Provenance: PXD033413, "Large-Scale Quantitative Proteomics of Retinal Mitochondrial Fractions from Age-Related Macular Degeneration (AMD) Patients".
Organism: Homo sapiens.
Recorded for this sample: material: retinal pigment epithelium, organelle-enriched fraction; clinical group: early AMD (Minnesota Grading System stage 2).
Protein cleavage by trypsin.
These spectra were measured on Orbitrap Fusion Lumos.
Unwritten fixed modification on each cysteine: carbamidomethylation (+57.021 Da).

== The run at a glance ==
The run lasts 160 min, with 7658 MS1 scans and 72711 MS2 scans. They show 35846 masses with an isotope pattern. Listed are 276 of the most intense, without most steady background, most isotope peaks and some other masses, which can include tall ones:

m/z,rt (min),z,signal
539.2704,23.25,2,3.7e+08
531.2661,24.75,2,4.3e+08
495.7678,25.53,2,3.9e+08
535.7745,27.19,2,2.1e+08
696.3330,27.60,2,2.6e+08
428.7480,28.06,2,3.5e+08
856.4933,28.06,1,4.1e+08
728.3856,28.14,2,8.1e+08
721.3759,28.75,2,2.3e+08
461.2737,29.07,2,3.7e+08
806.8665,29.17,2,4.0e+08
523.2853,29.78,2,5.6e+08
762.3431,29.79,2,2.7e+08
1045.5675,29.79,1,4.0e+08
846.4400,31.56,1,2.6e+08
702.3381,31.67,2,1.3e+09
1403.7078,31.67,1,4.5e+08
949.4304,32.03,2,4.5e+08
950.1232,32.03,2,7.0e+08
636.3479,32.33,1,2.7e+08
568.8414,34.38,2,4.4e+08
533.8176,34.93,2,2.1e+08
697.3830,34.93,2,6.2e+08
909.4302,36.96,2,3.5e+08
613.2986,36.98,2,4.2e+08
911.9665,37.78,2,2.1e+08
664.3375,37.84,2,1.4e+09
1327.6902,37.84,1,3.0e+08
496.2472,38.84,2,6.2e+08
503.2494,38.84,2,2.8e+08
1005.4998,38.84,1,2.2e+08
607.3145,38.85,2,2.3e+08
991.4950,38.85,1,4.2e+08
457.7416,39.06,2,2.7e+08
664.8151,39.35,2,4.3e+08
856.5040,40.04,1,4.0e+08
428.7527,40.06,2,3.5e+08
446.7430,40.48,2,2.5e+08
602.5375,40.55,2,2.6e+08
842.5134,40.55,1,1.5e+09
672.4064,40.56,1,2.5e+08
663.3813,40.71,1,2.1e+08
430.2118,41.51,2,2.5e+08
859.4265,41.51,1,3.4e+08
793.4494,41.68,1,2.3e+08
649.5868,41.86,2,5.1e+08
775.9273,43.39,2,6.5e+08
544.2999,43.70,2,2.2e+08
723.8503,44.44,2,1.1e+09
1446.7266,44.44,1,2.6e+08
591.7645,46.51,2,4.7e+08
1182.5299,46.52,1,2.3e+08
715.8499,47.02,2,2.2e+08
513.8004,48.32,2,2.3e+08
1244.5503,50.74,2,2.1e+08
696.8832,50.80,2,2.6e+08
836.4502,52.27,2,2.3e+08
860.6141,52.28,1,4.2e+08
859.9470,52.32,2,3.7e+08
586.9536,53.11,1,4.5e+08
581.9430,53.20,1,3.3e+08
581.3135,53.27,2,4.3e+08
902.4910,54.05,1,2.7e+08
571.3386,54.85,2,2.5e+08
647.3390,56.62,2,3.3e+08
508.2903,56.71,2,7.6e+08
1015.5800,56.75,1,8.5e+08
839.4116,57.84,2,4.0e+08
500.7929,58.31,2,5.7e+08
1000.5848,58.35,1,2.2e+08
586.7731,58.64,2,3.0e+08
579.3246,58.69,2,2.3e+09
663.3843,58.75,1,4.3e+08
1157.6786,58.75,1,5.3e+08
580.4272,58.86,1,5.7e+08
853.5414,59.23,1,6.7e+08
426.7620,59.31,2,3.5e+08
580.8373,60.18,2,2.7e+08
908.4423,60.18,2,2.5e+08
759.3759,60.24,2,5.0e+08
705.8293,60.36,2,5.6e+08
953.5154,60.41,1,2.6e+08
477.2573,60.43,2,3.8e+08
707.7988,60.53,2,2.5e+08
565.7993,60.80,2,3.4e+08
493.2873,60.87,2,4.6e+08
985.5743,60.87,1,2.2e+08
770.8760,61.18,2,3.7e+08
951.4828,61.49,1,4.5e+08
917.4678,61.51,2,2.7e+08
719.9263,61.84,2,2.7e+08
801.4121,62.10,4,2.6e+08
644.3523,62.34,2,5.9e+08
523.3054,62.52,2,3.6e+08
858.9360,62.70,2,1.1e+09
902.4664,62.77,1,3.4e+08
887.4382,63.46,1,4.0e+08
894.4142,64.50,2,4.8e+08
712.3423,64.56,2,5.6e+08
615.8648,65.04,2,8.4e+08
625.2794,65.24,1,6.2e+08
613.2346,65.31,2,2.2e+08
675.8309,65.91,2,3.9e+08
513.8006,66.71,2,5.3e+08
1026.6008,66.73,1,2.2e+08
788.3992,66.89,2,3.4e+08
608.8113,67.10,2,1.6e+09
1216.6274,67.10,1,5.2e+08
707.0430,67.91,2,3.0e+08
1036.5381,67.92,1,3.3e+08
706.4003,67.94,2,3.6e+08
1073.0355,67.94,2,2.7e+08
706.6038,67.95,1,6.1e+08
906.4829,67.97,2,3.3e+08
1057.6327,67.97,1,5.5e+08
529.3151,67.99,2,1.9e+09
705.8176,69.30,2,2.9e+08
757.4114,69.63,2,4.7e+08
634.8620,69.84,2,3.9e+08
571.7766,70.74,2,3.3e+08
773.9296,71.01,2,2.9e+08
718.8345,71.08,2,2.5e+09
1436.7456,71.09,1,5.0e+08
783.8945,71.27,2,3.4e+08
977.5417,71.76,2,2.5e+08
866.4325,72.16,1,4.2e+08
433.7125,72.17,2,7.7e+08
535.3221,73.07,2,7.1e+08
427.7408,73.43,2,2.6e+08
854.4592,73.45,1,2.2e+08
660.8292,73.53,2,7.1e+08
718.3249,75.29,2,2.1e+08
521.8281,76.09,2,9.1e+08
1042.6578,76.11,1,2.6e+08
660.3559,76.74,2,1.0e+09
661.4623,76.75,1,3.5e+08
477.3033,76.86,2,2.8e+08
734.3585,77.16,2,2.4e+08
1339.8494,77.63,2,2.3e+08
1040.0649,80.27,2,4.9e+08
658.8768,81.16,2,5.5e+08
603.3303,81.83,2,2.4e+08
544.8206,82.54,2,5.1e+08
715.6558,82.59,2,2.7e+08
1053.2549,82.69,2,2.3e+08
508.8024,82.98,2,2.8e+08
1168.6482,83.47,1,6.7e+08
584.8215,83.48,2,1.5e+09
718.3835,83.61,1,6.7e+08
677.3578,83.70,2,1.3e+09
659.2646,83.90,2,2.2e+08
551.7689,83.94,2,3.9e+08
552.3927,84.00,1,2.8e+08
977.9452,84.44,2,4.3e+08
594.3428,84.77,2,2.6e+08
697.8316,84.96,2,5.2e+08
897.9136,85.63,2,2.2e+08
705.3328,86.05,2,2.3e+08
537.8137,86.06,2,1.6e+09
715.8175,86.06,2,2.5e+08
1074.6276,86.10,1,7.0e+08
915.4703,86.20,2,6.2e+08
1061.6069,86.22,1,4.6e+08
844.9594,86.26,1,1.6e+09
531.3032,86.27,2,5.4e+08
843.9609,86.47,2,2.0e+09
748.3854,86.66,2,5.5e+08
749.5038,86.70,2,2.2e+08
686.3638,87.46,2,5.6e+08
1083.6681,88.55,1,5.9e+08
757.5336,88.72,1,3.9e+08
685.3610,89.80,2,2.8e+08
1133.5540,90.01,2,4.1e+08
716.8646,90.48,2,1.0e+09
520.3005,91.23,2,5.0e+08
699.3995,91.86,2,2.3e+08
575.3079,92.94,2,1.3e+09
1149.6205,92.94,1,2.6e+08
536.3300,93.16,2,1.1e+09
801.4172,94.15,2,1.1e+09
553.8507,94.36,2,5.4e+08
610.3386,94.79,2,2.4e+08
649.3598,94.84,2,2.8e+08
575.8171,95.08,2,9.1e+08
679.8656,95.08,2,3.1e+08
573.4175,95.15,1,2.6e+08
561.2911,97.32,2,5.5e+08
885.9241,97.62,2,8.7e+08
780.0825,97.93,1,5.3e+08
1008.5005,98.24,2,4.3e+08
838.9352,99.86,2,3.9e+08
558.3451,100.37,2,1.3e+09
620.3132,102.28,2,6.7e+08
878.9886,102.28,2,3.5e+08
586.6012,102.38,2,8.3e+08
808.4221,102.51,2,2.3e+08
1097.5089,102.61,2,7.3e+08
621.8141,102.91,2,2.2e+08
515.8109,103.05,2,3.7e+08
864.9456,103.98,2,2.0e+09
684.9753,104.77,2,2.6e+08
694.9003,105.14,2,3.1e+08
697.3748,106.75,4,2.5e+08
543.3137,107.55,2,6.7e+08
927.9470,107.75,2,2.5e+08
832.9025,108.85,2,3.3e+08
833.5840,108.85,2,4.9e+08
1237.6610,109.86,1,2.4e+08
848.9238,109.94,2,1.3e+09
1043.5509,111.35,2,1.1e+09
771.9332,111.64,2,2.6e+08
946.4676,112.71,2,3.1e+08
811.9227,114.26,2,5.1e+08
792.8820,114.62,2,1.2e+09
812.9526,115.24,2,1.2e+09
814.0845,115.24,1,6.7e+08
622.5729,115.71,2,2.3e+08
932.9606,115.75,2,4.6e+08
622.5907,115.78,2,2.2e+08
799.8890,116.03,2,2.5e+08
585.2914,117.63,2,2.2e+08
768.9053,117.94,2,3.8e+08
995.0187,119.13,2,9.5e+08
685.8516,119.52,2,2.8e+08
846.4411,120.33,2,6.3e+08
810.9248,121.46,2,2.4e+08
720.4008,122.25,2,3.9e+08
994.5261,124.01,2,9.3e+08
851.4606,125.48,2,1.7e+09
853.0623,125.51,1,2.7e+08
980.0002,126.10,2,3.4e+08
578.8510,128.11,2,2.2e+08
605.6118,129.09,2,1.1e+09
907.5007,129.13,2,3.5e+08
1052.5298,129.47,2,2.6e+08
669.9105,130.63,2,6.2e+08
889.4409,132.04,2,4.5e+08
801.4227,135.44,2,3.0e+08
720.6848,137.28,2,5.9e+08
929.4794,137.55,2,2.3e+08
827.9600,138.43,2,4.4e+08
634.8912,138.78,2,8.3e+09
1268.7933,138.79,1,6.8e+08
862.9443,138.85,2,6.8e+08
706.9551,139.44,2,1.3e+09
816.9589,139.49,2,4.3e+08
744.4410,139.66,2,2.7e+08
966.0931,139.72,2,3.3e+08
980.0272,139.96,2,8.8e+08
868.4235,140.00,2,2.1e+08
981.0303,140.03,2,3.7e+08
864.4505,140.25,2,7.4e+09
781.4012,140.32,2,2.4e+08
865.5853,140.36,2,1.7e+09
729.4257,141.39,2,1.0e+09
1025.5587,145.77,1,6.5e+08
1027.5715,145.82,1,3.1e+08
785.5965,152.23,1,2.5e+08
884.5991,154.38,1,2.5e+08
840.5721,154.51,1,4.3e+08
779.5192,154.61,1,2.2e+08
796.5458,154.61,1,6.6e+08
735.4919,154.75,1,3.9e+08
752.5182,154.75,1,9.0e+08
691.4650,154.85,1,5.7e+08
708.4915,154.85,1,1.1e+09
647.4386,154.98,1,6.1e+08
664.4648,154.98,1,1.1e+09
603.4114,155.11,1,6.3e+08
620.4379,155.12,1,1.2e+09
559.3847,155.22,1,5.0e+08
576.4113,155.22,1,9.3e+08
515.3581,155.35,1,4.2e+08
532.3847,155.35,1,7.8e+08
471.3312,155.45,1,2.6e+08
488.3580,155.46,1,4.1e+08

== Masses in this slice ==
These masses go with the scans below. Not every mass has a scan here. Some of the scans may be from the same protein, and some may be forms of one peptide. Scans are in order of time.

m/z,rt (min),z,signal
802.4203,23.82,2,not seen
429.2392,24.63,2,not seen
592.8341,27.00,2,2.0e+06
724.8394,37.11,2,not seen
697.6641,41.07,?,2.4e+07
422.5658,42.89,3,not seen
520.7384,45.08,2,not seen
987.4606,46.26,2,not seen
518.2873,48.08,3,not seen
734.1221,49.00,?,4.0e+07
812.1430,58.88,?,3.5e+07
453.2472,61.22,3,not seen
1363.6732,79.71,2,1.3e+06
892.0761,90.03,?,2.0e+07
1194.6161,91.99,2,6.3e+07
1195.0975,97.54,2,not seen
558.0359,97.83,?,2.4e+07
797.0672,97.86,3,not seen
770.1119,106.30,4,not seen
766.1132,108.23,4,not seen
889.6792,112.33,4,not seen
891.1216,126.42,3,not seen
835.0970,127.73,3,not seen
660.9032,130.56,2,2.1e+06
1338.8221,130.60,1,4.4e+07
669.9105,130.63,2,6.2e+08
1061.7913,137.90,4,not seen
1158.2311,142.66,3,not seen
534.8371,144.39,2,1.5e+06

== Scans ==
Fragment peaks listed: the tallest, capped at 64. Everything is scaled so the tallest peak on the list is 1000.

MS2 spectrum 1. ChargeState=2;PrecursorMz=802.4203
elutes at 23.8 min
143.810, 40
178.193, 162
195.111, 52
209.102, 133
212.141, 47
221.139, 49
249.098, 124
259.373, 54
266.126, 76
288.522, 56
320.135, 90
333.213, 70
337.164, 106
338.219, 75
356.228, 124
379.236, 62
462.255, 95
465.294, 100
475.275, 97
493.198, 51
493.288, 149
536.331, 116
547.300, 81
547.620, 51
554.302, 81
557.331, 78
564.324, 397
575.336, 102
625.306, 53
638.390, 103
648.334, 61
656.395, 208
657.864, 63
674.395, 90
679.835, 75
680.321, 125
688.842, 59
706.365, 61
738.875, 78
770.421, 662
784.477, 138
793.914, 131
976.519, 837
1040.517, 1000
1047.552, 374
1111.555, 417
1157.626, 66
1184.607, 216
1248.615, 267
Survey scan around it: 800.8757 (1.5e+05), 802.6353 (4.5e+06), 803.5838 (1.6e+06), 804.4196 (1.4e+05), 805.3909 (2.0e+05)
Marked peaks: 554.302 (y5) | 1040.517 (y9) | 1111.555 (y10) | 1248.615 (y11) | 688.842 (y12²⁺) | 356.228 (b3) | 493.288 (b4) | 564.324 (b5) | 976.519 (y9-CH4SO) | 1047.552 (y10-CH4SO) | 1184.607 (y11-CH4SO) | 679.835 (y12-H2O²⁺) | 680.321 (y12-NH3²⁺) | 338.219 (b3-H2O) | 475.275 (b4-H2O) | 547.300 (b5-NH3) | 706.365 (b13-H2O²⁺) | 465.294 (a4) | 536.331 (a5) | 770.421 (precursor-CH4SO²⁺) | 793.914 (precursor-NH3²⁺) | 209.102 (internal HA) | 266.126 (internal QH)
Possible identities:
* KVQHAPLEM[+15.9949]GPQPR [probable, 90%]
Source protein: S-arrestin (SAG, P10523)

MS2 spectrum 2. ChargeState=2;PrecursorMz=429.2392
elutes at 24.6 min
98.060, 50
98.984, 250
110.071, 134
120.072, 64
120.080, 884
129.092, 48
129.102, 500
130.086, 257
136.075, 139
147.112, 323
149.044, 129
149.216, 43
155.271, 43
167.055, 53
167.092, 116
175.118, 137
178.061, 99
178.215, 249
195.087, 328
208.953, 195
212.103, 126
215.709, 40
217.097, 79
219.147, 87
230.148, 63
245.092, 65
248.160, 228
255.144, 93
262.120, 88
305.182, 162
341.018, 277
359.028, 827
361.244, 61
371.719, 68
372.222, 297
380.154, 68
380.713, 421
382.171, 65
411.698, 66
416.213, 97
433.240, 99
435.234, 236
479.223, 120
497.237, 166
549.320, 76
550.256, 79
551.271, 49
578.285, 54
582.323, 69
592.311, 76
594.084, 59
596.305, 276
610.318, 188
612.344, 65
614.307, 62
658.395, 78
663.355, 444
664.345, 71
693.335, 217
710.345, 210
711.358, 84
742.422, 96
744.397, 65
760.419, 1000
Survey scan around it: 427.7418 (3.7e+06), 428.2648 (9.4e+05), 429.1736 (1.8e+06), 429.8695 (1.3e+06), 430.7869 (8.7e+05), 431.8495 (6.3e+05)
Marked peaks: 147.112 (y1) | 248.160 (y2) | 361.244 (y3) | 549.320 (y5) | 760.419 (y7) | 380.713 (y7²⁺) | 497.237 (b5) | 610.318 (b6) | 711.358 (b7) | 129.102 (y1-H2O) | 130.086 (y1-NH3) | 230.148 (y2-H2O) | 479.223 (b5-H2O) | 592.311 (b6-H2O) | 582.323 (a6) | 416.213 (internal NSTL)
Possible identities:
* PPNSTLTK [confident, 99%]
Source protein: S-arrestin (SAG, P10523)

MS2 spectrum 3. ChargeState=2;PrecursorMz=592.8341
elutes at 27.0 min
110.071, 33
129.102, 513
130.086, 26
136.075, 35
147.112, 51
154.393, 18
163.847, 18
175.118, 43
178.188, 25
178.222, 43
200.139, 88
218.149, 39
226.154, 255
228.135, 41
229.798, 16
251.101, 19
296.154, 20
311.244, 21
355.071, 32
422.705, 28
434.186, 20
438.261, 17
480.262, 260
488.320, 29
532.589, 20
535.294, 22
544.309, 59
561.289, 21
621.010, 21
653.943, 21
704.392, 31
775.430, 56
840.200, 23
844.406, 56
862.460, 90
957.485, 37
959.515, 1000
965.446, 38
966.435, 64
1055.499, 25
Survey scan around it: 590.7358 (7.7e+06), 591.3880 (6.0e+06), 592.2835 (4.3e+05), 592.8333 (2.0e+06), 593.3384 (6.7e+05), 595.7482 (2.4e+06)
Marked peaks: 175.118 (y1) | 488.320 (y4) | 704.392 (y6) | 775.430 (y7) | 862.460 (y8) | 959.515 (y9) | 480.262 (y9²⁺) | 544.309 (y10²⁺) | 226.154 (b2)
Possible identities:
* PKPSASEVLTR [confident, 99%]
Source protein: Uncharacterized protein C15orf61 (C15orf61, A6NNL5)

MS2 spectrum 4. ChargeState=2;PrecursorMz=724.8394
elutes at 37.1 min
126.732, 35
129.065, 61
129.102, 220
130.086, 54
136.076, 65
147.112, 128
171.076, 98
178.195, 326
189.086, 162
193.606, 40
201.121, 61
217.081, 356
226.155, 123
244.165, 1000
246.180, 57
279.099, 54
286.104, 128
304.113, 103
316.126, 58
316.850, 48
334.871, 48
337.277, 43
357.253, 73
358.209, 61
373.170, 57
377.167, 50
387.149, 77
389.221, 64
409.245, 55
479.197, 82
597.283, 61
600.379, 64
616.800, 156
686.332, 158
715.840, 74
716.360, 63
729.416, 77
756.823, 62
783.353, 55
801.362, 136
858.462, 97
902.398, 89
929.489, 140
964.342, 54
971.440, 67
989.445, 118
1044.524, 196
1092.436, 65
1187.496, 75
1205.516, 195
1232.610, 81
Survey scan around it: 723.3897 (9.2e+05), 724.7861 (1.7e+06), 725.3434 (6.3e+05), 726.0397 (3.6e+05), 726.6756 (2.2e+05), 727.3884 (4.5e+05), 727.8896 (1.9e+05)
Marked peaks: 147.112 (y1) | 244.165 (y2) | 357.253 (y3) | 600.379 (y5) | 729.416 (y6) | 858.462 (y7) | 929.489 (y8) | 1044.524 (y9) | 1232.610 (y11) | 616.800 (y11²⁺) | 217.081 (b2) | 304.113 (b3) | 964.342 (b9) | 1092.436 (b10) | 1205.516 (b11) | 129.102 (y1-H2O) | 130.086 (y1-NH3) | 226.155 (y2-H2O) | 286.104 (b3-H2O) | 387.149 (b4-H2O) | 1187.496 (b11-H2O) | 189.086 (a2) | 715.840 (precursor-H2O²⁺) | 373.170 (internal EDK)
Possible identities:
* TDSTDAEEDKIPK [confident, 99%]
Source protein: S-arrestin (SAG, P10523)

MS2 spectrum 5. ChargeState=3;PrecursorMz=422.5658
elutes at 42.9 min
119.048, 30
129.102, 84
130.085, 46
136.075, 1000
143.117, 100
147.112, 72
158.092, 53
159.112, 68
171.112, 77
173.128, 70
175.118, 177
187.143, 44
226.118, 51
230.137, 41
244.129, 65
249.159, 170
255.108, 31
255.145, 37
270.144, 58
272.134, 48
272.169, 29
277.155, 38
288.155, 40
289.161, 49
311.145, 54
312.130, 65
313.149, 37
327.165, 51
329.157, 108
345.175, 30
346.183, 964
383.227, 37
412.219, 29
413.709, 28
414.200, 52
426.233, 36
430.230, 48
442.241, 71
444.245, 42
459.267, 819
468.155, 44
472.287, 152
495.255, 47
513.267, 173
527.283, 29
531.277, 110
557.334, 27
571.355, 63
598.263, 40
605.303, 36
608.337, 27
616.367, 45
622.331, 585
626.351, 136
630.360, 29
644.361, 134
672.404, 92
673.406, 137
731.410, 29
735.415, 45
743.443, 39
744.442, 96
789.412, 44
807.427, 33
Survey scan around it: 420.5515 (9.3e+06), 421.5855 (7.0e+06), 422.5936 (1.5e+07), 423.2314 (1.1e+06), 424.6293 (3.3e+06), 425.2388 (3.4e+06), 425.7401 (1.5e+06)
Marked peaks: 175.118 (y1) | 289.161 (y2) | 346.183 (y3) | 459.267 (y4) | 230.137 (y4²⁺) | 622.331 (y5) | 735.415 (y6) | 244.129 (b2) | 430.230 (b4) | 531.277 (b5) | 644.361 (b6) | 807.427 (b7) | 158.092 (y1-NH3) | 272.134 (y2-NH3) | 329.157 (y3-NH3) | 442.241 (y4-NH3) | 605.303 (y5-NH3) | 226.118 (b2-H2O) | 313.149 (b3-H2O) | 412.219 (b4-H2O) | 513.267 (b5-H2O) | 626.351 (b6-H2O) | 789.412 (b7-H2O) | 616.367 (a6) | 143.117 (internal LG-CO) | 171.112 (internal LG) | 249.159 (internal IY-CO) | 270.144 (internal SVT-H2O) | 277.155 (internal IY) | 288.155 (internal SVT) | 136.075 (imm(Y))
Possible identities:
* DKSVTIYLGNR [confident, 99%]
Source protein: S-arrestin (SAG, P10523)

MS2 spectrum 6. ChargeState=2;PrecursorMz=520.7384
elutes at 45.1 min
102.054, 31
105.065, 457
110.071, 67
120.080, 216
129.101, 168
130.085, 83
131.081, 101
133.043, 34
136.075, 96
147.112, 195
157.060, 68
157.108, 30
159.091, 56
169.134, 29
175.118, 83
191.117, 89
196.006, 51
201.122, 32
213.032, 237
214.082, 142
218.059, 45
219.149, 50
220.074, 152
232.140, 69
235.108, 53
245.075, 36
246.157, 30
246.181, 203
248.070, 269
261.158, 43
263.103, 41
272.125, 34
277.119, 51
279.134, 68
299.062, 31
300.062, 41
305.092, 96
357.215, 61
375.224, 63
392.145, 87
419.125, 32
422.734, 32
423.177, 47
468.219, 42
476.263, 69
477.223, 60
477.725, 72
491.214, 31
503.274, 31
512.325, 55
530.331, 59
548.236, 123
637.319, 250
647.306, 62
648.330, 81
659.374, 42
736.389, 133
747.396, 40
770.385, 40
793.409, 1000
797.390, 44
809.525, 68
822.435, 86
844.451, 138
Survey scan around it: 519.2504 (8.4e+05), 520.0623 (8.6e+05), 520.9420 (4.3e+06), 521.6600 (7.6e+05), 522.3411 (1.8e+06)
Marked peaks: 147.112 (y1) | 246.181 (y2) | 375.224 (y3) | 637.319 (y5) | 736.389 (y6) | 793.409 (y7) | 477.223 (y8²⁺) | 248.070 (b2) | 305.092 (b3) | 129.101 (y1-H2O) | 130.085 (y1-NH3) | 357.215 (y3-H2O) | 468.219 (y8-H2O²⁺) | 220.074 (a2) | 218.059 (internal CG) | 235.108 (internal DF-CO) | 263.103 (internal DF) | 272.125 (internal GVD) | 277.119 (internal FE) | 392.145 (internal DFE) | 491.214 (internal VDFE) | 102.054 (imm(E)) | 120.080 (imm(F)) | 133.043 (imm(C(cam))) | 477.725 (y8²⁺ isotope)
Possible identities:
* SCGVDFEVK [confident, 99%]
Source protein: S-arrestin (SAG, P10523)

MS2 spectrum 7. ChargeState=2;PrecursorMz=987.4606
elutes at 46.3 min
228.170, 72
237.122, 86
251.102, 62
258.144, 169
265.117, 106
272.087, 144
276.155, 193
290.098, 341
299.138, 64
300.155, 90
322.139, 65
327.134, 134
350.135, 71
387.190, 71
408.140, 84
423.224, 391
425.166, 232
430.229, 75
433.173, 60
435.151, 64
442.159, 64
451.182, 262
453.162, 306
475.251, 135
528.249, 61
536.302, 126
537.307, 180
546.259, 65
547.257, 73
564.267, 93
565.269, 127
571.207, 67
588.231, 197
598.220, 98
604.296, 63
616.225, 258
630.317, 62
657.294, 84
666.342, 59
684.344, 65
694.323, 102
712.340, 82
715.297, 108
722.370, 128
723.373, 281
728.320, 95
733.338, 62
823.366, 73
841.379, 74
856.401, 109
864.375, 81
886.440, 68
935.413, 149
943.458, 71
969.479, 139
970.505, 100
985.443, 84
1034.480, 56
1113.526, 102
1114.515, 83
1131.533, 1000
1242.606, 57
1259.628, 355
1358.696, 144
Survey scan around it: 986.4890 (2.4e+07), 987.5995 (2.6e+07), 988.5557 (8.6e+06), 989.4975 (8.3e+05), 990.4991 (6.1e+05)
Marked peaks: 276.155 (y2) | 475.251 (y4) | 604.296 (y5) | 733.338 (y6) | 864.375 (y7) | 935.413 (y8) | 1034.480 (y9) | 1131.533 (y10) | 1259.628 (y11) | 630.317 (y11²⁺) | 1358.696 (y12) | 290.098 (b3) | 453.162 (b4) | 616.225 (b5) | 715.297 (b6) | 258.144 (y2-H2O) | 387.190 (y3-NH3) | 1113.526 (y10-H2O) | 1114.515 (y10-NH3) | 1242.606 (y11-NH3) | 272.087 (b3-H2O) | 435.151 (b4-H2O) | 547.257 (b10-NH3²⁺) | 841.379 (b15-NH3²⁺) | 425.166 (a4) | 588.231 (a5) | 228.170 (internal VK) | 299.138 (internal YY-CO) | 327.134 (internal YY) | 442.159 (internal DYY) | 528.249 (internal PVAME) | 657.294 (internal PVAMEE)
Possible identities:
* SSDYYVKPVAMEEAQEK [confident, 99%]
Source protein: S-arrestin (SAG, P10523)

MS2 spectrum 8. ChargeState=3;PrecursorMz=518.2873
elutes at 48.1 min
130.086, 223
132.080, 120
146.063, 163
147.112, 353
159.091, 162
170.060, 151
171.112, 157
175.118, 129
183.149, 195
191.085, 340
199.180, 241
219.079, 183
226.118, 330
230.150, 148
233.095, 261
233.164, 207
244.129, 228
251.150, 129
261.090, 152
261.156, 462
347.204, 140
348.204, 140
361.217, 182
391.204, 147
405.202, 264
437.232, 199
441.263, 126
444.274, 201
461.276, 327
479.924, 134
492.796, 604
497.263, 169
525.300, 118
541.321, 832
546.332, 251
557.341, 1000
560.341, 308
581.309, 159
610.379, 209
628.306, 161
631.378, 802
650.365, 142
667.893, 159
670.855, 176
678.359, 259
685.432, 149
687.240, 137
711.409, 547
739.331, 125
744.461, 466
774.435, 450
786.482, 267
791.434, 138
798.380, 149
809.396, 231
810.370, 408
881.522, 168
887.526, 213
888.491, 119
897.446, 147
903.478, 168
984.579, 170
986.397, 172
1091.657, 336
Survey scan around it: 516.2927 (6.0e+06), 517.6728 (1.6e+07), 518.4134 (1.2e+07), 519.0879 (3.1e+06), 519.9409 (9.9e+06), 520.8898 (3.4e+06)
Marked peaks: 147.112 (y1) | 261.156 (y2) | 461.276 (y4) | 560.341 (y5) | 631.378 (y6) | 744.461 (y7) | 881.522 (y8) | 441.263 (y8²⁺) | 1091.657 (y10) | 546.332 (y10²⁺) | 610.379 (y11²⁺) | 667.893 (y12²⁺) | 711.409 (y13²⁺) | 219.079 (b2) | 809.396 (b7) | 405.202 (b7²⁺) | 497.263 (b9²⁺) | 130.086 (y1-NH3) | 244.129 (y2-NH3) | 581.309 (b11-H2O²⁺) | 191.085 (a2) | 348.204 (internal PLH)
Possible identities:
* MSDKPLHLAVSLNK [confident, 99%]
Source protein: S-arrestin (SAG, P10523)

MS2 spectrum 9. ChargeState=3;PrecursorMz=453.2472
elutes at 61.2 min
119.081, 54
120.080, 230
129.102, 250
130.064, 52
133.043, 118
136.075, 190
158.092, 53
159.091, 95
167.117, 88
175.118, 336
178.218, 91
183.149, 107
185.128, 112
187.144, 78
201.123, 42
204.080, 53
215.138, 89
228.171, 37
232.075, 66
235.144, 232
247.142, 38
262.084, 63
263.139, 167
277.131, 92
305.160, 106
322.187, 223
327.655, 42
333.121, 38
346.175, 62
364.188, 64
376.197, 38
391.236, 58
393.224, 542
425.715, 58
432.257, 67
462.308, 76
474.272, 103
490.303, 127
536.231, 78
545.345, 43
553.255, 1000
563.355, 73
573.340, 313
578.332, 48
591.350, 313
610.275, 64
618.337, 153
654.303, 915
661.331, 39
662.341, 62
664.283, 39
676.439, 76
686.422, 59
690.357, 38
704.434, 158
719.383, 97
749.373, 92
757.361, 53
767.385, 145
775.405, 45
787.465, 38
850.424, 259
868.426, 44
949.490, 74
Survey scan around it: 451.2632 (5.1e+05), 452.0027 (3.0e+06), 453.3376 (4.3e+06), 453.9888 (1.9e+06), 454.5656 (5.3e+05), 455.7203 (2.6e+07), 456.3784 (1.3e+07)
Marked peaks: 175.118 (y1) | 322.187 (y2) | 393.224 (y3) | 553.255 (y4) | 277.131 (y4²⁺) | 654.303 (y5) | 327.655 (y5²⁺) | 767.385 (y6) | 868.426 (y7) | 228.171 (b2) | 391.236 (b3) | 490.303 (b4) | 591.350 (b5) | 704.434 (b6) | 158.092 (y1-NH3) | 305.160 (y2-NH3) | 376.197 (y3-NH3) | 536.231 (y4-NH3) | 749.373 (y6-H2O) | 850.424 (y7-H2O) | 425.715 (y7-H2O²⁺) | 949.490 (y8-H2O) | 573.340 (b5-H2O) | 686.422 (b6-H2O) | 787.465 (b7-H2O) | 462.308 (a4) | 563.355 (a5) | 676.439 (a6) | 187.144 (internal TL-CO) | 201.123 (internal VT) | 204.080 (internal CA-CO) | 215.138 (internal TL) | 232.075 (internal CA) | 235.144 (internal VY-CO) | 262.084 (internal TC) | 263.139 (internal VY) | 333.121 (internal TCA) | 346.175 (internal YVT-H2O) | 364.188 (internal YVT) | 120.080 (imm(F)) | 133.043 (imm(C(cam))) | 136.075 (imm(Y))
Possible identities:
* KVYVTLTCAFR [confident, 99%]
Source protein: S-arrestin (SAG, P10523)

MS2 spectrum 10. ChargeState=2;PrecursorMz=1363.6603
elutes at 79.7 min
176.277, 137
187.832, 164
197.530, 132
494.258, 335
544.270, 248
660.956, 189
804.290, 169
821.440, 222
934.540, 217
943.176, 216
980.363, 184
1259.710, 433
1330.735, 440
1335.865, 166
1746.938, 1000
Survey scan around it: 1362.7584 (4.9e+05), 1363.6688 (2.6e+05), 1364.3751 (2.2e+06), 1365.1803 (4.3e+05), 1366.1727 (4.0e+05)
Marked peaks: 494.258 (y4) | 821.440 (y7) | 934.540 (y8) | 1259.710 (y11) | 1330.735 (y12) | 1746.938 (y16) | 980.363 (b10) | 804.290 (b8-H2O)
Possible identities:
* GDVMSTACGTPGYVAPEVLAQKPYSK [possible, 60%]
Source protein: Calcium/calmodulin-dependent protein kinase type 1D (CAMK1D, Q8IU85), if the peptide is right

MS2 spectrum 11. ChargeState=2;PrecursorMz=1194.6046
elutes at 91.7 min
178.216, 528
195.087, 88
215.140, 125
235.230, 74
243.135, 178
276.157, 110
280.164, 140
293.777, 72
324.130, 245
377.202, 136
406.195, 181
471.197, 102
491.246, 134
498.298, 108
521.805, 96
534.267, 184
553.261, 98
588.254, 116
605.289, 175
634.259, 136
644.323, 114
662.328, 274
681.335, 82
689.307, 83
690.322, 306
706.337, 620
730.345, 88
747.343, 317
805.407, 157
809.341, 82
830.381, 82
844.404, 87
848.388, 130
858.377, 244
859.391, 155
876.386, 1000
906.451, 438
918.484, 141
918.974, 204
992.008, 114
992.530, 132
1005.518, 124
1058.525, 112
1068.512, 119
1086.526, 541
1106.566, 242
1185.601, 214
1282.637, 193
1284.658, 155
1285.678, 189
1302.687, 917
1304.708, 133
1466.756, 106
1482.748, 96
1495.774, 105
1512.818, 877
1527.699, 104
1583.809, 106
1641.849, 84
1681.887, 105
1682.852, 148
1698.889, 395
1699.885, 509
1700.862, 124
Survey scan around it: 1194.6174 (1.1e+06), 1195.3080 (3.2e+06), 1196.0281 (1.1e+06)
Marked peaks: 276.157 (y2) | 377.202 (y3) | 491.246 (y4) | 605.289 (y5) | 706.337 (y6) | 805.407 (y7) | 906.451 (y8) | 1005.518 (y9) | 1106.566 (y10) | 1302.687 (y12) | 1512.818 (y14) | 1641.849 (y15) | 1698.889 (y16) | 918.484 (y17²⁺) | 992.008 (y18²⁺) | 243.135 (b2) | 406.195 (b3) | 553.261 (b4) | 690.322 (b5) | 747.343 (b6) | 876.386 (b7) | 1086.526 (b9) | 1282.637 (b11) | 1482.748 (b13) | 1583.809 (b14) | 1682.852 (b15) | 588.254 (y5-NH3) | 689.307 (y6-NH3) | 1284.658 (y12-H2O) | 1285.678 (y12-NH3) | 1495.774 (y14-NH3) | 1681.887 (y16-NH3) | 858.377 (b7-H2O) | 1068.512 (b9-H2O) | 215.140 (a2) | 662.328 (a5) | 848.388 (a7) | 1058.525 (a9) | 1185.601 (precursor-H2O²⁺) | 195.087 (internal HG) | 324.130 (internal HGE) | 471.197 (internal FHGE) | 1699.885 (y16 isotope)
Possible identities:
* EIYFHGEPIPVTVTVTNNTEK [confident, 99%]
Source protein: S-arrestin (SAG, P10523)

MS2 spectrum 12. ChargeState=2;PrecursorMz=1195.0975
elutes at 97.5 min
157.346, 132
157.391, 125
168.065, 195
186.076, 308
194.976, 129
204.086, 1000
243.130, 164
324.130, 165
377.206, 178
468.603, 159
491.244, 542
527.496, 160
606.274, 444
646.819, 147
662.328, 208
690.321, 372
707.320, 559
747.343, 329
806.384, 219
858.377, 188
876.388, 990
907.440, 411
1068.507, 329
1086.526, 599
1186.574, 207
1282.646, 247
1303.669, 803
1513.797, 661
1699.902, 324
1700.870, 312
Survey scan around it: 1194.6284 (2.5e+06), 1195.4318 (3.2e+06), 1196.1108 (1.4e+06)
Relative to scan 11, the neutral mass is about 0.99 Da heavier. Shared peaks include that scan's b2, b5, b6, b7, b9, b11, y3 and y4. Shifted by that mass: that scan's y5 to 606.274, y6 to 707.320, y7 to 806.384, y8 to 907.440, y12 to 1303.669.
Marked peaks: 377.206 (y3) | 491.244 (y4) | 606.274 (y5) | 707.320 (y6) | 806.384 (y7) | 907.440 (y8) | 1303.669 (y12) | 1513.797 (y14) | 1699.902 (y16) | 243.130 (b2) | 690.321 (b5) | 747.343 (b6) | 876.388 (b7) | 1086.526 (b9) | 1282.646 (b11) | 858.377 (b7-H2O) | 1068.507 (b9-H2O) | 662.328 (a5) | 1186.574 (precursor-NH3²⁺) | 324.130 (internal HGE)
Possible identities:
* EIYFHGEPIPVTVTVTN[+0.9840]NTEK [probable, 95%]
* EIYFHGEPIPVTVTVTNN[+0.9840]TEK [unlikely, 5%]
The peaks do not settle the modification site.
Source protein: S-arrestin (SAG, P10523)

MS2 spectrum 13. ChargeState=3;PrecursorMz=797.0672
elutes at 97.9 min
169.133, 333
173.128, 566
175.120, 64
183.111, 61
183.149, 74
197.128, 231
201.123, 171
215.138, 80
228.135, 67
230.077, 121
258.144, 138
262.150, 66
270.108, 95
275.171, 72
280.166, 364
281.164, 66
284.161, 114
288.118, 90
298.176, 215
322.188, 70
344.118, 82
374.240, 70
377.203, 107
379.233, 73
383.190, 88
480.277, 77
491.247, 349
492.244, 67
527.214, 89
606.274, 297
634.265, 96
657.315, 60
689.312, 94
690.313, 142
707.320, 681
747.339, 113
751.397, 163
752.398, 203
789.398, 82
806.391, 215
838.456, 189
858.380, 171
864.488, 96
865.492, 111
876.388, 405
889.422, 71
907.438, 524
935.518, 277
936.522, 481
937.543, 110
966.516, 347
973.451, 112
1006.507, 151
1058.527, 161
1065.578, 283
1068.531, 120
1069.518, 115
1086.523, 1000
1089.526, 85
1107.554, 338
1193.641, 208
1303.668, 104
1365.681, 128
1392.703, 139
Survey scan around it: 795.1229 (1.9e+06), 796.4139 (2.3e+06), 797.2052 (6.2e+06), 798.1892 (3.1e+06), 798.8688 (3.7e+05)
The same neutral mass as scan 12, in a different charge state and at about the same time. Recurring here: that scan's b9, y3, y4, y5, y6, y7, y8 and y12.
Marked peaks: 377.203 (y3) | 491.247 (y4) | 606.274 (y5) | 707.320 (y6) | 806.391 (y7) | 907.438 (y8) | 1006.507 (y9) | 1107.554 (y10) | 1303.668 (y12) | 747.339 (b6) | 876.388 (b7) | 973.451 (b8) | 1086.523 (b9) | 258.144 (y2-H2O) | 689.312 (y6-H2O) | 889.422 (y8-H2O) | 858.380 (b7-H2O) | 1365.681 (b12-H2O) | 215.138 (a2) | 1058.527 (a9) | 169.133 (internal PV-CO) | 173.128 (internal VT-CO) | 183.111 (internal VT-H2O) | 197.128 (internal PV) | 201.123 (internal VT) | 230.077 (internal N[+0.9840]N) | 280.166 (internal PVT-H2O) | 298.176 (internal PVT)
Possible identities:
* EIYFHGEPIPVTVTVTN[+0.9840]NTEK [probable, 95%]
Source protein: S-arrestin (SAG, P10523)

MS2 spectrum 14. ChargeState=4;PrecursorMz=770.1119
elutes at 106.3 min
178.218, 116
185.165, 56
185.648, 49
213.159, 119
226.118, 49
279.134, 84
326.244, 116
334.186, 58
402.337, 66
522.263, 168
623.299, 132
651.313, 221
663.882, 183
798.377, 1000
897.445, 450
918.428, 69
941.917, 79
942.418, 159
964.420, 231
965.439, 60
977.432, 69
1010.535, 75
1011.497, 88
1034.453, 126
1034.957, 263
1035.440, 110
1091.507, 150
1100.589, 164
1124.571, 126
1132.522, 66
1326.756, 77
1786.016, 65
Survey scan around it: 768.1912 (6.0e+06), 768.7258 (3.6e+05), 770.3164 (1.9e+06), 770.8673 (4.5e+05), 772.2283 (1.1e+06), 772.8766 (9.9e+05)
Marked peaks: 522.263 (y4) | 651.313 (y5) | 798.377 (y6) | 897.445 (y7) | 1010.535 (y8) | 1124.571 (y9) | 623.299 (b5) | 964.420 (b8) | 1132.522 (b10) | 941.917 (b16²⁺) | 977.432 (b17²⁺) | 1034.453 (b18²⁺) | 334.186 (b3-CH4SO) | 185.165 (internal LV-CO) | 213.159 (internal LV) | 226.118 (internal PQ) | 942.418 (b16²⁺ isotope) | 1034.957 (b18²⁺ isotope)
Possible identities:
* LM[+15.9949]HPQPEDPAKESYQDANLVFEEFAR [probable, 90%]
Source protein: S-arrestin (SAG, P10523)

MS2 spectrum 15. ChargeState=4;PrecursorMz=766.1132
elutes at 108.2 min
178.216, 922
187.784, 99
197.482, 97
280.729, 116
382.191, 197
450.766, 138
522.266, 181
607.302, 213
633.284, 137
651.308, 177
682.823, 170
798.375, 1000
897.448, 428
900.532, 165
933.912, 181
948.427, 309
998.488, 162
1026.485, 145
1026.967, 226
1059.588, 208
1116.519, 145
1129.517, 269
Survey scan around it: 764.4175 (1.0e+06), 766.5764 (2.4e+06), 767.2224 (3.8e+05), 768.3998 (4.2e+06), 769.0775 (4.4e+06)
Against scan 14, the neutral mass is about 15.99 Da lighter. The peaks in common include that scan's y4, y5, y6 and y7. Shifted by that mass, divided by the ion's charge: that scan's b5 to 607.302, b8 to 948.427, b10 to 1116.519, b16²⁺ to 933.912.
Marked peaks: 522.266 (y4) | 651.308 (y5) | 798.375 (y6) | 897.448 (y7) | 382.191 (b3) | 607.302 (b5) | 948.427 (b8) | 1116.519 (b10) | 933.912 (b16²⁺)
Possible identities:
* LMHPQPEDPAKESYQDANLVFEEFAR [probable, 90%]
Source protein: S-arrestin (SAG, P10523)

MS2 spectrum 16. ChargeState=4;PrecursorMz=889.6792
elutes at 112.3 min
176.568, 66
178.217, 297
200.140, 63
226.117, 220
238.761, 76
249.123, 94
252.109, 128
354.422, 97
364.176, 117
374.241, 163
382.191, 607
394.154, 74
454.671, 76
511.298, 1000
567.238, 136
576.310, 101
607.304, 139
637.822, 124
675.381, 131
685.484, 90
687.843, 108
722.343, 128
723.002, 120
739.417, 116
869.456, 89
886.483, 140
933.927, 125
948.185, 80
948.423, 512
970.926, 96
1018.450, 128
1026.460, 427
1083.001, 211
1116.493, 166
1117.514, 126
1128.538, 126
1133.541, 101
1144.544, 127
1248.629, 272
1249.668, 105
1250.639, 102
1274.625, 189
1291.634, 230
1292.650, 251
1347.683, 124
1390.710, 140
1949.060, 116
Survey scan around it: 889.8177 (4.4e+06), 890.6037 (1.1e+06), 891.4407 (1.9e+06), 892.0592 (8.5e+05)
Marked peaks: 739.417 (y6) | 886.483 (y7) | 1291.634 (y10) | 1390.710 (y11) | 382.191 (b3) | 607.304 (b5) | 948.423 (b8) | 1116.493 (b10) | 933.927 (b16²⁺) | 1026.460 (b18²⁺) | 1083.001 (b19²⁺) | 722.343 (b19³⁺) | 869.456 (y7-NH3) | 1274.625 (y10-NH3) | 637.822 (y10-NH3²⁺) | 364.176 (b3-H2O) | 200.140 (internal AK) | 226.117 (internal PQ) | 567.238 (internal PQPED)
Possible identities:
* LMHPQPEDPAKESYQDANLVFEEFARHN[+0.9840]LK via the M+1 peak [probable, 90%]
Source protein: S-arrestin (SAG, P10523)

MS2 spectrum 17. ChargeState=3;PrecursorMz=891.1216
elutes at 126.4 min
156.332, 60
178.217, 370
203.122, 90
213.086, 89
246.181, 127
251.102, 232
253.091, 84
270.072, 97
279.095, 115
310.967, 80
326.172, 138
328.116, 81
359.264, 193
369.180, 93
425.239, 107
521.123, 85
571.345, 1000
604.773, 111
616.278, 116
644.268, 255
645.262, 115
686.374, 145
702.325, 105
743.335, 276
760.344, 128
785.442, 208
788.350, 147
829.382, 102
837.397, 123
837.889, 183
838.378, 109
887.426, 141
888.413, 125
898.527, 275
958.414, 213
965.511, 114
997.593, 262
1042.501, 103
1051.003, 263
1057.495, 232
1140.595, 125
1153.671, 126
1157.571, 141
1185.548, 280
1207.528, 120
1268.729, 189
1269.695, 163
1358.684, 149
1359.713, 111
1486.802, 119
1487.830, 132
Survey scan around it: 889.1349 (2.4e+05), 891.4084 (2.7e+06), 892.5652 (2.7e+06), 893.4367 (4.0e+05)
Marked peaks: none
Possible identities: unassigned

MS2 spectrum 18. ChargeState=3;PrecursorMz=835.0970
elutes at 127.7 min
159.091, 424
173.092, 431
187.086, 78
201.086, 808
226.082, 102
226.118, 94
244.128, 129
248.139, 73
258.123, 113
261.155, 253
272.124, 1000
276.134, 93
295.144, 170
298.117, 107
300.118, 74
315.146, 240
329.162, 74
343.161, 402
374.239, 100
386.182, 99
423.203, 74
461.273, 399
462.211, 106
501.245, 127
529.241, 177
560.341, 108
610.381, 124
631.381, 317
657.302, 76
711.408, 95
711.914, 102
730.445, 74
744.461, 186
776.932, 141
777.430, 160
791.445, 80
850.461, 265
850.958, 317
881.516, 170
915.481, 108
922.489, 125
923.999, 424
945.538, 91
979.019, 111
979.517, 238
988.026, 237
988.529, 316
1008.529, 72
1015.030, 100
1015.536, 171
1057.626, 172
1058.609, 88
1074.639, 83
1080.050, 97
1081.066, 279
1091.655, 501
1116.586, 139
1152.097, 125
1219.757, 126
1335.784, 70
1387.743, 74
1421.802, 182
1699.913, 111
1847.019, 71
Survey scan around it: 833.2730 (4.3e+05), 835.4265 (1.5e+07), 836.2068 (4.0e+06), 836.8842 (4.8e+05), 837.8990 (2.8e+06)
Compared with scan 8, the neutral mass is about 950.43 Da heavier. The peaks in common include that scan's y4, y5, y6, y7, y8, y10, y11²⁺ and y13²⁺.
Marked peaks: 261.155 (y2) | 374.239 (y3) | 461.273 (y4) | 560.341 (y5) | 631.381 (y6) | 744.461 (y7) | 881.516 (y8) | 1091.655 (y10) | 1219.757 (y11) | 610.381 (y11²⁺) | 1421.802 (y13) | 711.408 (y13²⁺) | 776.932 (y14²⁺) | 1699.913 (y15) | 850.461 (y15²⁺) | 923.999 (y16²⁺) | 988.026 (y17²⁺) | 1081.066 (y18²⁺) | 1116.586 (y19²⁺) | 1152.097 (y20²⁺) | 201.086 (b2) | 272.124 (b3) | 343.161 (b4) | 529.241 (b5) | 657.302 (b6) | 1074.639 (y10-NH3) | 915.481 (y16-NH3²⁺) | 979.019 (y17-H2O²⁺) | 979.517 (y17-NH3²⁺) | 173.092 (a2) | 244.128 (a3) | 501.245 (a5) | 248.139 (internal QF-CO) | 258.123 (internal AW) | 276.134 (internal QF) | 295.144 (internal FF) | 315.146 (internal WQ) | 329.162 (internal AAW) | 386.182 (internal AWQ) | 423.203 (internal QFF) | 462.211 (internal WQF) | 159.091 (imm(W)) | 711.914 (y13²⁺ isotope) | 777.430 (y14²⁺ isotope) | 850.958 (y15²⁺ isotope) | 988.529 (y17²⁺ isotope)
Possible identities:
* AEAAWQFFMSDKPLHLAVSLNK [confident, 99%]
Source protein: S-arrestin (SAG, P10523)

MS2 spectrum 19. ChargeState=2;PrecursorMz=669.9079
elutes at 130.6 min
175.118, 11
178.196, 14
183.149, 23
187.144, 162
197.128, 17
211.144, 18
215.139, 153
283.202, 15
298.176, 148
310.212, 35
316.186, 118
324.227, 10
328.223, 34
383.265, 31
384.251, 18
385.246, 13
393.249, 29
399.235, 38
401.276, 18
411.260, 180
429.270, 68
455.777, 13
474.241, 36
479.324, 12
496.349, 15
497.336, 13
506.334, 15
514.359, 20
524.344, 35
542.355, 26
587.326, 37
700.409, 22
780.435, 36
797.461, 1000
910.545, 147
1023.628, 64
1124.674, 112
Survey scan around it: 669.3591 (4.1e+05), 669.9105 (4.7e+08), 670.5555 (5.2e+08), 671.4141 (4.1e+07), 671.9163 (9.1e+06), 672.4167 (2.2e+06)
Marked peaks: 175.118 (y1) | 474.241 (y4) | 587.326 (y5) | 700.409 (y6) | 797.461 (y7) | 399.235 (y7²⁺) | 910.545 (y8) | 455.777 (y8²⁺) | 1023.628 (y9) | 1124.674 (y10) | 215.139 (b2) | 316.186 (b3) | 429.270 (b4) | 542.355 (b5) | 780.435 (y7-NH3) | 197.128 (b2-H2O) | 298.176 (b3-H2O) | 411.260 (b4-H2O) | 524.344 (b5-H2O) | 187.144 (a2) | 401.276 (a4) | 514.359 (a5) | 183.149 (internal LP-CO) | 211.144 (internal LP) | 310.212 (internal LTL-H2O) | 324.227 (internal LLP) | 328.223 (internal LTL)
Possible identities:
* TLTLLPLLANNR [confident, 99%]
Source protein: S-arrestin (SAG, P10523)

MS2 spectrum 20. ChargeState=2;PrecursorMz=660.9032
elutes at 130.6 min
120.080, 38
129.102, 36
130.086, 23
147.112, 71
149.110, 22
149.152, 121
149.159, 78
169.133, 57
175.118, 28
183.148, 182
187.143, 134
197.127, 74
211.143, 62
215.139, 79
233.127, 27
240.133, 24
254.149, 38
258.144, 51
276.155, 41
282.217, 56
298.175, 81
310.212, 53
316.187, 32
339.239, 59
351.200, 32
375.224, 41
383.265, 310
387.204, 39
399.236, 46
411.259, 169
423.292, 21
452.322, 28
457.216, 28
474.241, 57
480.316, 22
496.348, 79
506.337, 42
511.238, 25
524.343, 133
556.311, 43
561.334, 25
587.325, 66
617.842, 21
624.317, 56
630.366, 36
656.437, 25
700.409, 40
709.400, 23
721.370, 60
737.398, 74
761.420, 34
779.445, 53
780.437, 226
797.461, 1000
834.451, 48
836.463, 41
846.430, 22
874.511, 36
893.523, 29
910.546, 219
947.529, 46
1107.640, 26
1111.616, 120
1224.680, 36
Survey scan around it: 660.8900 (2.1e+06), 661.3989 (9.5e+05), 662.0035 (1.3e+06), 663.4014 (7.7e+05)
Marked peaks: 175.118 (y1) | 474.241 (y4) | 587.325 (y5) | 700.409 (y6) | 797.461 (y7) | 399.236 (y7²⁺) | 910.546 (y8) | 215.139 (b2) | 298.175 (b3) | 411.259 (b4) | 524.343 (b5) | 457.216 (y4-NH3) | 780.437 (y7-NH3) | 893.523 (y8-NH3) | 197.127 (b2-H2O) | 506.337 (b5-H2O) | 187.143 (a2) | 383.265 (a4) | 496.348 (a5) | 183.148 (internal LP-CO) | 211.143 (internal LP) | 310.212 (internal LT[-18.0106]L)
Possible identities:
* TLT[-18.0106]LLPLLANNR [possible, 45%]
* T[-18.0106]LTLLPLLANNR [unlikely, 10%]
The peaks do not settle the modification site.
Source protein: S-arrestin (SAG, P10523), if the peptide is right

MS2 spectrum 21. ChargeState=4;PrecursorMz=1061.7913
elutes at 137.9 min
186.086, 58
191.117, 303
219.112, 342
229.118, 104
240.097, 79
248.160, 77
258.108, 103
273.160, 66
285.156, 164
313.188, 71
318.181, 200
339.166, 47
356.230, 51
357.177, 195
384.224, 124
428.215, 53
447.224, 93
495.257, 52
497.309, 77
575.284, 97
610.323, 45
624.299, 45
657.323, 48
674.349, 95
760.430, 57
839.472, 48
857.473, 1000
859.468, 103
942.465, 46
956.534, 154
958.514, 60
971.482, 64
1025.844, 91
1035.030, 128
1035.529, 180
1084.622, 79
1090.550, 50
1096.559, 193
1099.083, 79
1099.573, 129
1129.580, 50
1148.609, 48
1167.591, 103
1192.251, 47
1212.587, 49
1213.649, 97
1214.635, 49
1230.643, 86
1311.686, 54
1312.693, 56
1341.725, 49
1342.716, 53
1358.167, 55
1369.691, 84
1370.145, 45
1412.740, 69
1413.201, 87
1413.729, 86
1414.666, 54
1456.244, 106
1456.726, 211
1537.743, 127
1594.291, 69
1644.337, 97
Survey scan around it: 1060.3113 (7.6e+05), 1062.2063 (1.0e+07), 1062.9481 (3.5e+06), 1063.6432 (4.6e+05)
Marked peaks: 248.160 (y2) | 760.430 (y7) | 857.473 (y8) | 956.534 (y9) | 1084.622 (y10) | 1341.725 (y12) | 1035.030 (y19²⁺) | 1099.083 (y20²⁺) | 1148.609 (y21²⁺) | 1311.686 (y23²⁺) | 1456.244 (y26²⁺) | 1537.743 (y27²⁺) | 1594.291 (y28²⁺) | 219.112 (b2) | 318.181 (b3) | 447.224 (b4) | 575.284 (b5) | 674.349 (b6) | 958.514 (b9) | 839.472 (y8-H2O) | 1090.550 (y20-NH3²⁺) | 657.323 (b6-NH3) | 191.117 (a2) | 186.086 (internal AN) | 229.118 (internal VE) | 240.097 (internal EQ-H2O) | 258.108 (internal EQ) | 285.156 (internal VAN) | 313.188 (internal NVV) | 339.166 (internal VEQ-H2O) | 357.177 (internal VEQ) | 384.224 (internal VANV) | 428.215 (internal EQVA) | 610.323 (internal PPNSTL) | 1035.529 (y19²⁺ isotope)
Possible identities:
* AFVEQVANVVLYSSDYYVKPVAMEEAQEKVPPNSTLTK [confident, 99%]
Source protein: S-arrestin (SAG, P10523)

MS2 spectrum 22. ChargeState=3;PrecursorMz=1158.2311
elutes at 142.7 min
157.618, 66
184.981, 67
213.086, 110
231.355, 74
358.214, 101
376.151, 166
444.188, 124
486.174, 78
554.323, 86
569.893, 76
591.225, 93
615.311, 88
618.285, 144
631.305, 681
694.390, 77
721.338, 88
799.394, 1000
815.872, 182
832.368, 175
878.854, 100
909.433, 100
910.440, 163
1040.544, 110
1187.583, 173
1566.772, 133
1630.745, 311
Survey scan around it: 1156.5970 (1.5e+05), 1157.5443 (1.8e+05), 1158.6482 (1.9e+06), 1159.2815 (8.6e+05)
Marked peaks: 631.305 (y6) | 799.394 (y8) | 1040.544 (y10) | 1187.583 (y11) | 1630.745 (y15) | 815.872 (y15²⁺) | 1566.772 (b14) | 909.433 (y9-H2O) | 910.440 (y9-NH3) | 618.285 (b6-H2O) | 213.086 (internal PD) | 358.214 (internal PFL) | 376.151 (internal PDY) | 444.188 (internal PCSV) | 591.225 (internal PCSVM[+15.9949])
Possible identities:
* LGSNTYPFLLTFPDYLPCSVM[+15.9949]LQPAPQDSGK [possible, 60%]
Source protein: S-arrestin (SAG, P10523), if the peptide is right

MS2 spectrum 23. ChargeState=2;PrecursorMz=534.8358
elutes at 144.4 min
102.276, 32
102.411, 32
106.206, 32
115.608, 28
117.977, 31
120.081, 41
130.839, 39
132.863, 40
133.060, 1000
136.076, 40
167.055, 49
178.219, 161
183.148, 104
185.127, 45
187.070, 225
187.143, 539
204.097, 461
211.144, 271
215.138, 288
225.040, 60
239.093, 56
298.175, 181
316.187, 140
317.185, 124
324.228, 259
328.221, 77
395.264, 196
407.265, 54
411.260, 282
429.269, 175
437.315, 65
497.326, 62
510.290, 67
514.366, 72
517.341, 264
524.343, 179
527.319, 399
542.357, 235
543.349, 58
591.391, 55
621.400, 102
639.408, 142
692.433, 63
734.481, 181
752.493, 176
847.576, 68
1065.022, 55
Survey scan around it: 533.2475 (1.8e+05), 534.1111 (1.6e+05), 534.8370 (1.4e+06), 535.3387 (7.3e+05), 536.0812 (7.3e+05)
Compared with scan 19, the neutral mass is about 270.14 Da lighter. Recurring here: that scan's b2, b3, b4 and b5. Moved by the same mass: that scan's y4 to 204.097 (y2 here), y5 to 317.185 (y3 here), y7 to 527.319 (y5 here).
Marked peaks: 133.060 (y1) | 204.097 (y2) | 317.185 (y3) | 527.319 (y5) | 215.138 (b2) | 316.187 (b3) | 429.269 (b4) | 542.357 (b5) | 639.408 (b6) | 752.493 (b7) | 187.070 (y2-NH3) | 510.290 (y5-NH3) | 298.175 (b3-H2O) | 411.260 (b4-H2O) | 524.343 (b5-H2O) | 621.400 (b6-H2O) | 734.481 (b7-H2O) | 847.576 (b8-H2O) | 187.143 (a2) | 183.148 (internal LP-CO) | 185.127 (internal LA) | 211.144 (internal LP) | 324.228 (internal LLP) | 328.221 (internal LTL) | 395.264 (internal PLLA) | 437.315 (internal LLPL)
Possible identities:
* TLTLLPLLAN [confident, 99%]
Source protein: S-arrestin (SAG, P10523)

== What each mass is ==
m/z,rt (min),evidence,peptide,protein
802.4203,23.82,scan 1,KVQHAPLEM[+15.9949]GPQPR,SAG
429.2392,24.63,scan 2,PPNSTLTK,SAG
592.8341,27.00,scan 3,PKPSASEVLTR,C15orf61
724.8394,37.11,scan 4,TDSTDAEEDKIPK,SAG
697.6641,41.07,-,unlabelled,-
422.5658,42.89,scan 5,DKSVTIYLGNR,SAG
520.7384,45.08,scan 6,SCGVDFEVK,SAG
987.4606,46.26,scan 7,SSDYYVKPVAMEEAQEK,SAG
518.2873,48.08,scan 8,MSDKPLHLAVSLNK,SAG
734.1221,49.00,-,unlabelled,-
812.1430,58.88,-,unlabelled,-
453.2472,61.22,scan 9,KVYVTLTCAFR,SAG
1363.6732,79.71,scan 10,GDVMSTACGTPGYVAPEVLAQKPYSK (uncertain),"CAMK1D, if the peptide is right"
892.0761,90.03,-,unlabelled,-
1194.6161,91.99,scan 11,EIYFHGEPIPVTVTVTNNTEK,SAG
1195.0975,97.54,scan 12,EIYFHGEPIPVTVTVTN[+0.9840]NTEK (site uncertain),SAG
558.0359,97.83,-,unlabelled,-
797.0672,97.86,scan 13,EIYFHGEPIPVTVTVTN[+0.9840]NTEK,SAG
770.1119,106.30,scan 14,LM[+15.9949]HPQPEDPAKESYQDANLVFEEFAR,SAG
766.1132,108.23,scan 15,LMHPQPEDPAKESYQDANLVFEEFAR,SAG
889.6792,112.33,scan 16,LMHPQPEDPAKESYQDANLVFEEFARHN[+0.9840]LK via the M+1 peak,SAG
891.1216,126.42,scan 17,unlabelled,-
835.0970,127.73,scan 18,AEAAWQFFMSDKPLHLAVSLNK,SAG
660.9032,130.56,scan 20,TLT[-18.0106]LLPLLANNR (only a guess),"SAG, if the peptide is right"
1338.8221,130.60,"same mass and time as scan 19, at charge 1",TLTLLPLLANNR,SAG
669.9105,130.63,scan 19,TLTLLPLLANNR,SAG
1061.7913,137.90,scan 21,AFVEQVANVVLYSSDYYVKPVAMEEAQEKVPPNSTLTK,SAG
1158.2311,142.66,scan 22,LGSNTYPFLLTFPDYLPCSVM[+15.9949]LQPAPQDSGK (uncertain),"SAG, if the peptide is right"
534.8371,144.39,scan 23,TLTLLPLLAN,SAG

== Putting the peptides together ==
- Scans 1, 2, 4, 5, 6, 7, 8, 9, 11, 12, 13, 14, 15, 16, 18, 19, 21 and 23: 15 peptides of S-arrestin (SAG, P10523). These scans cover residues 23-33, 60-70, 146-154, 158-170, 180-236, 243-292 and 359-388 of its 405 residues. Scans 20 and 22 may belong here too.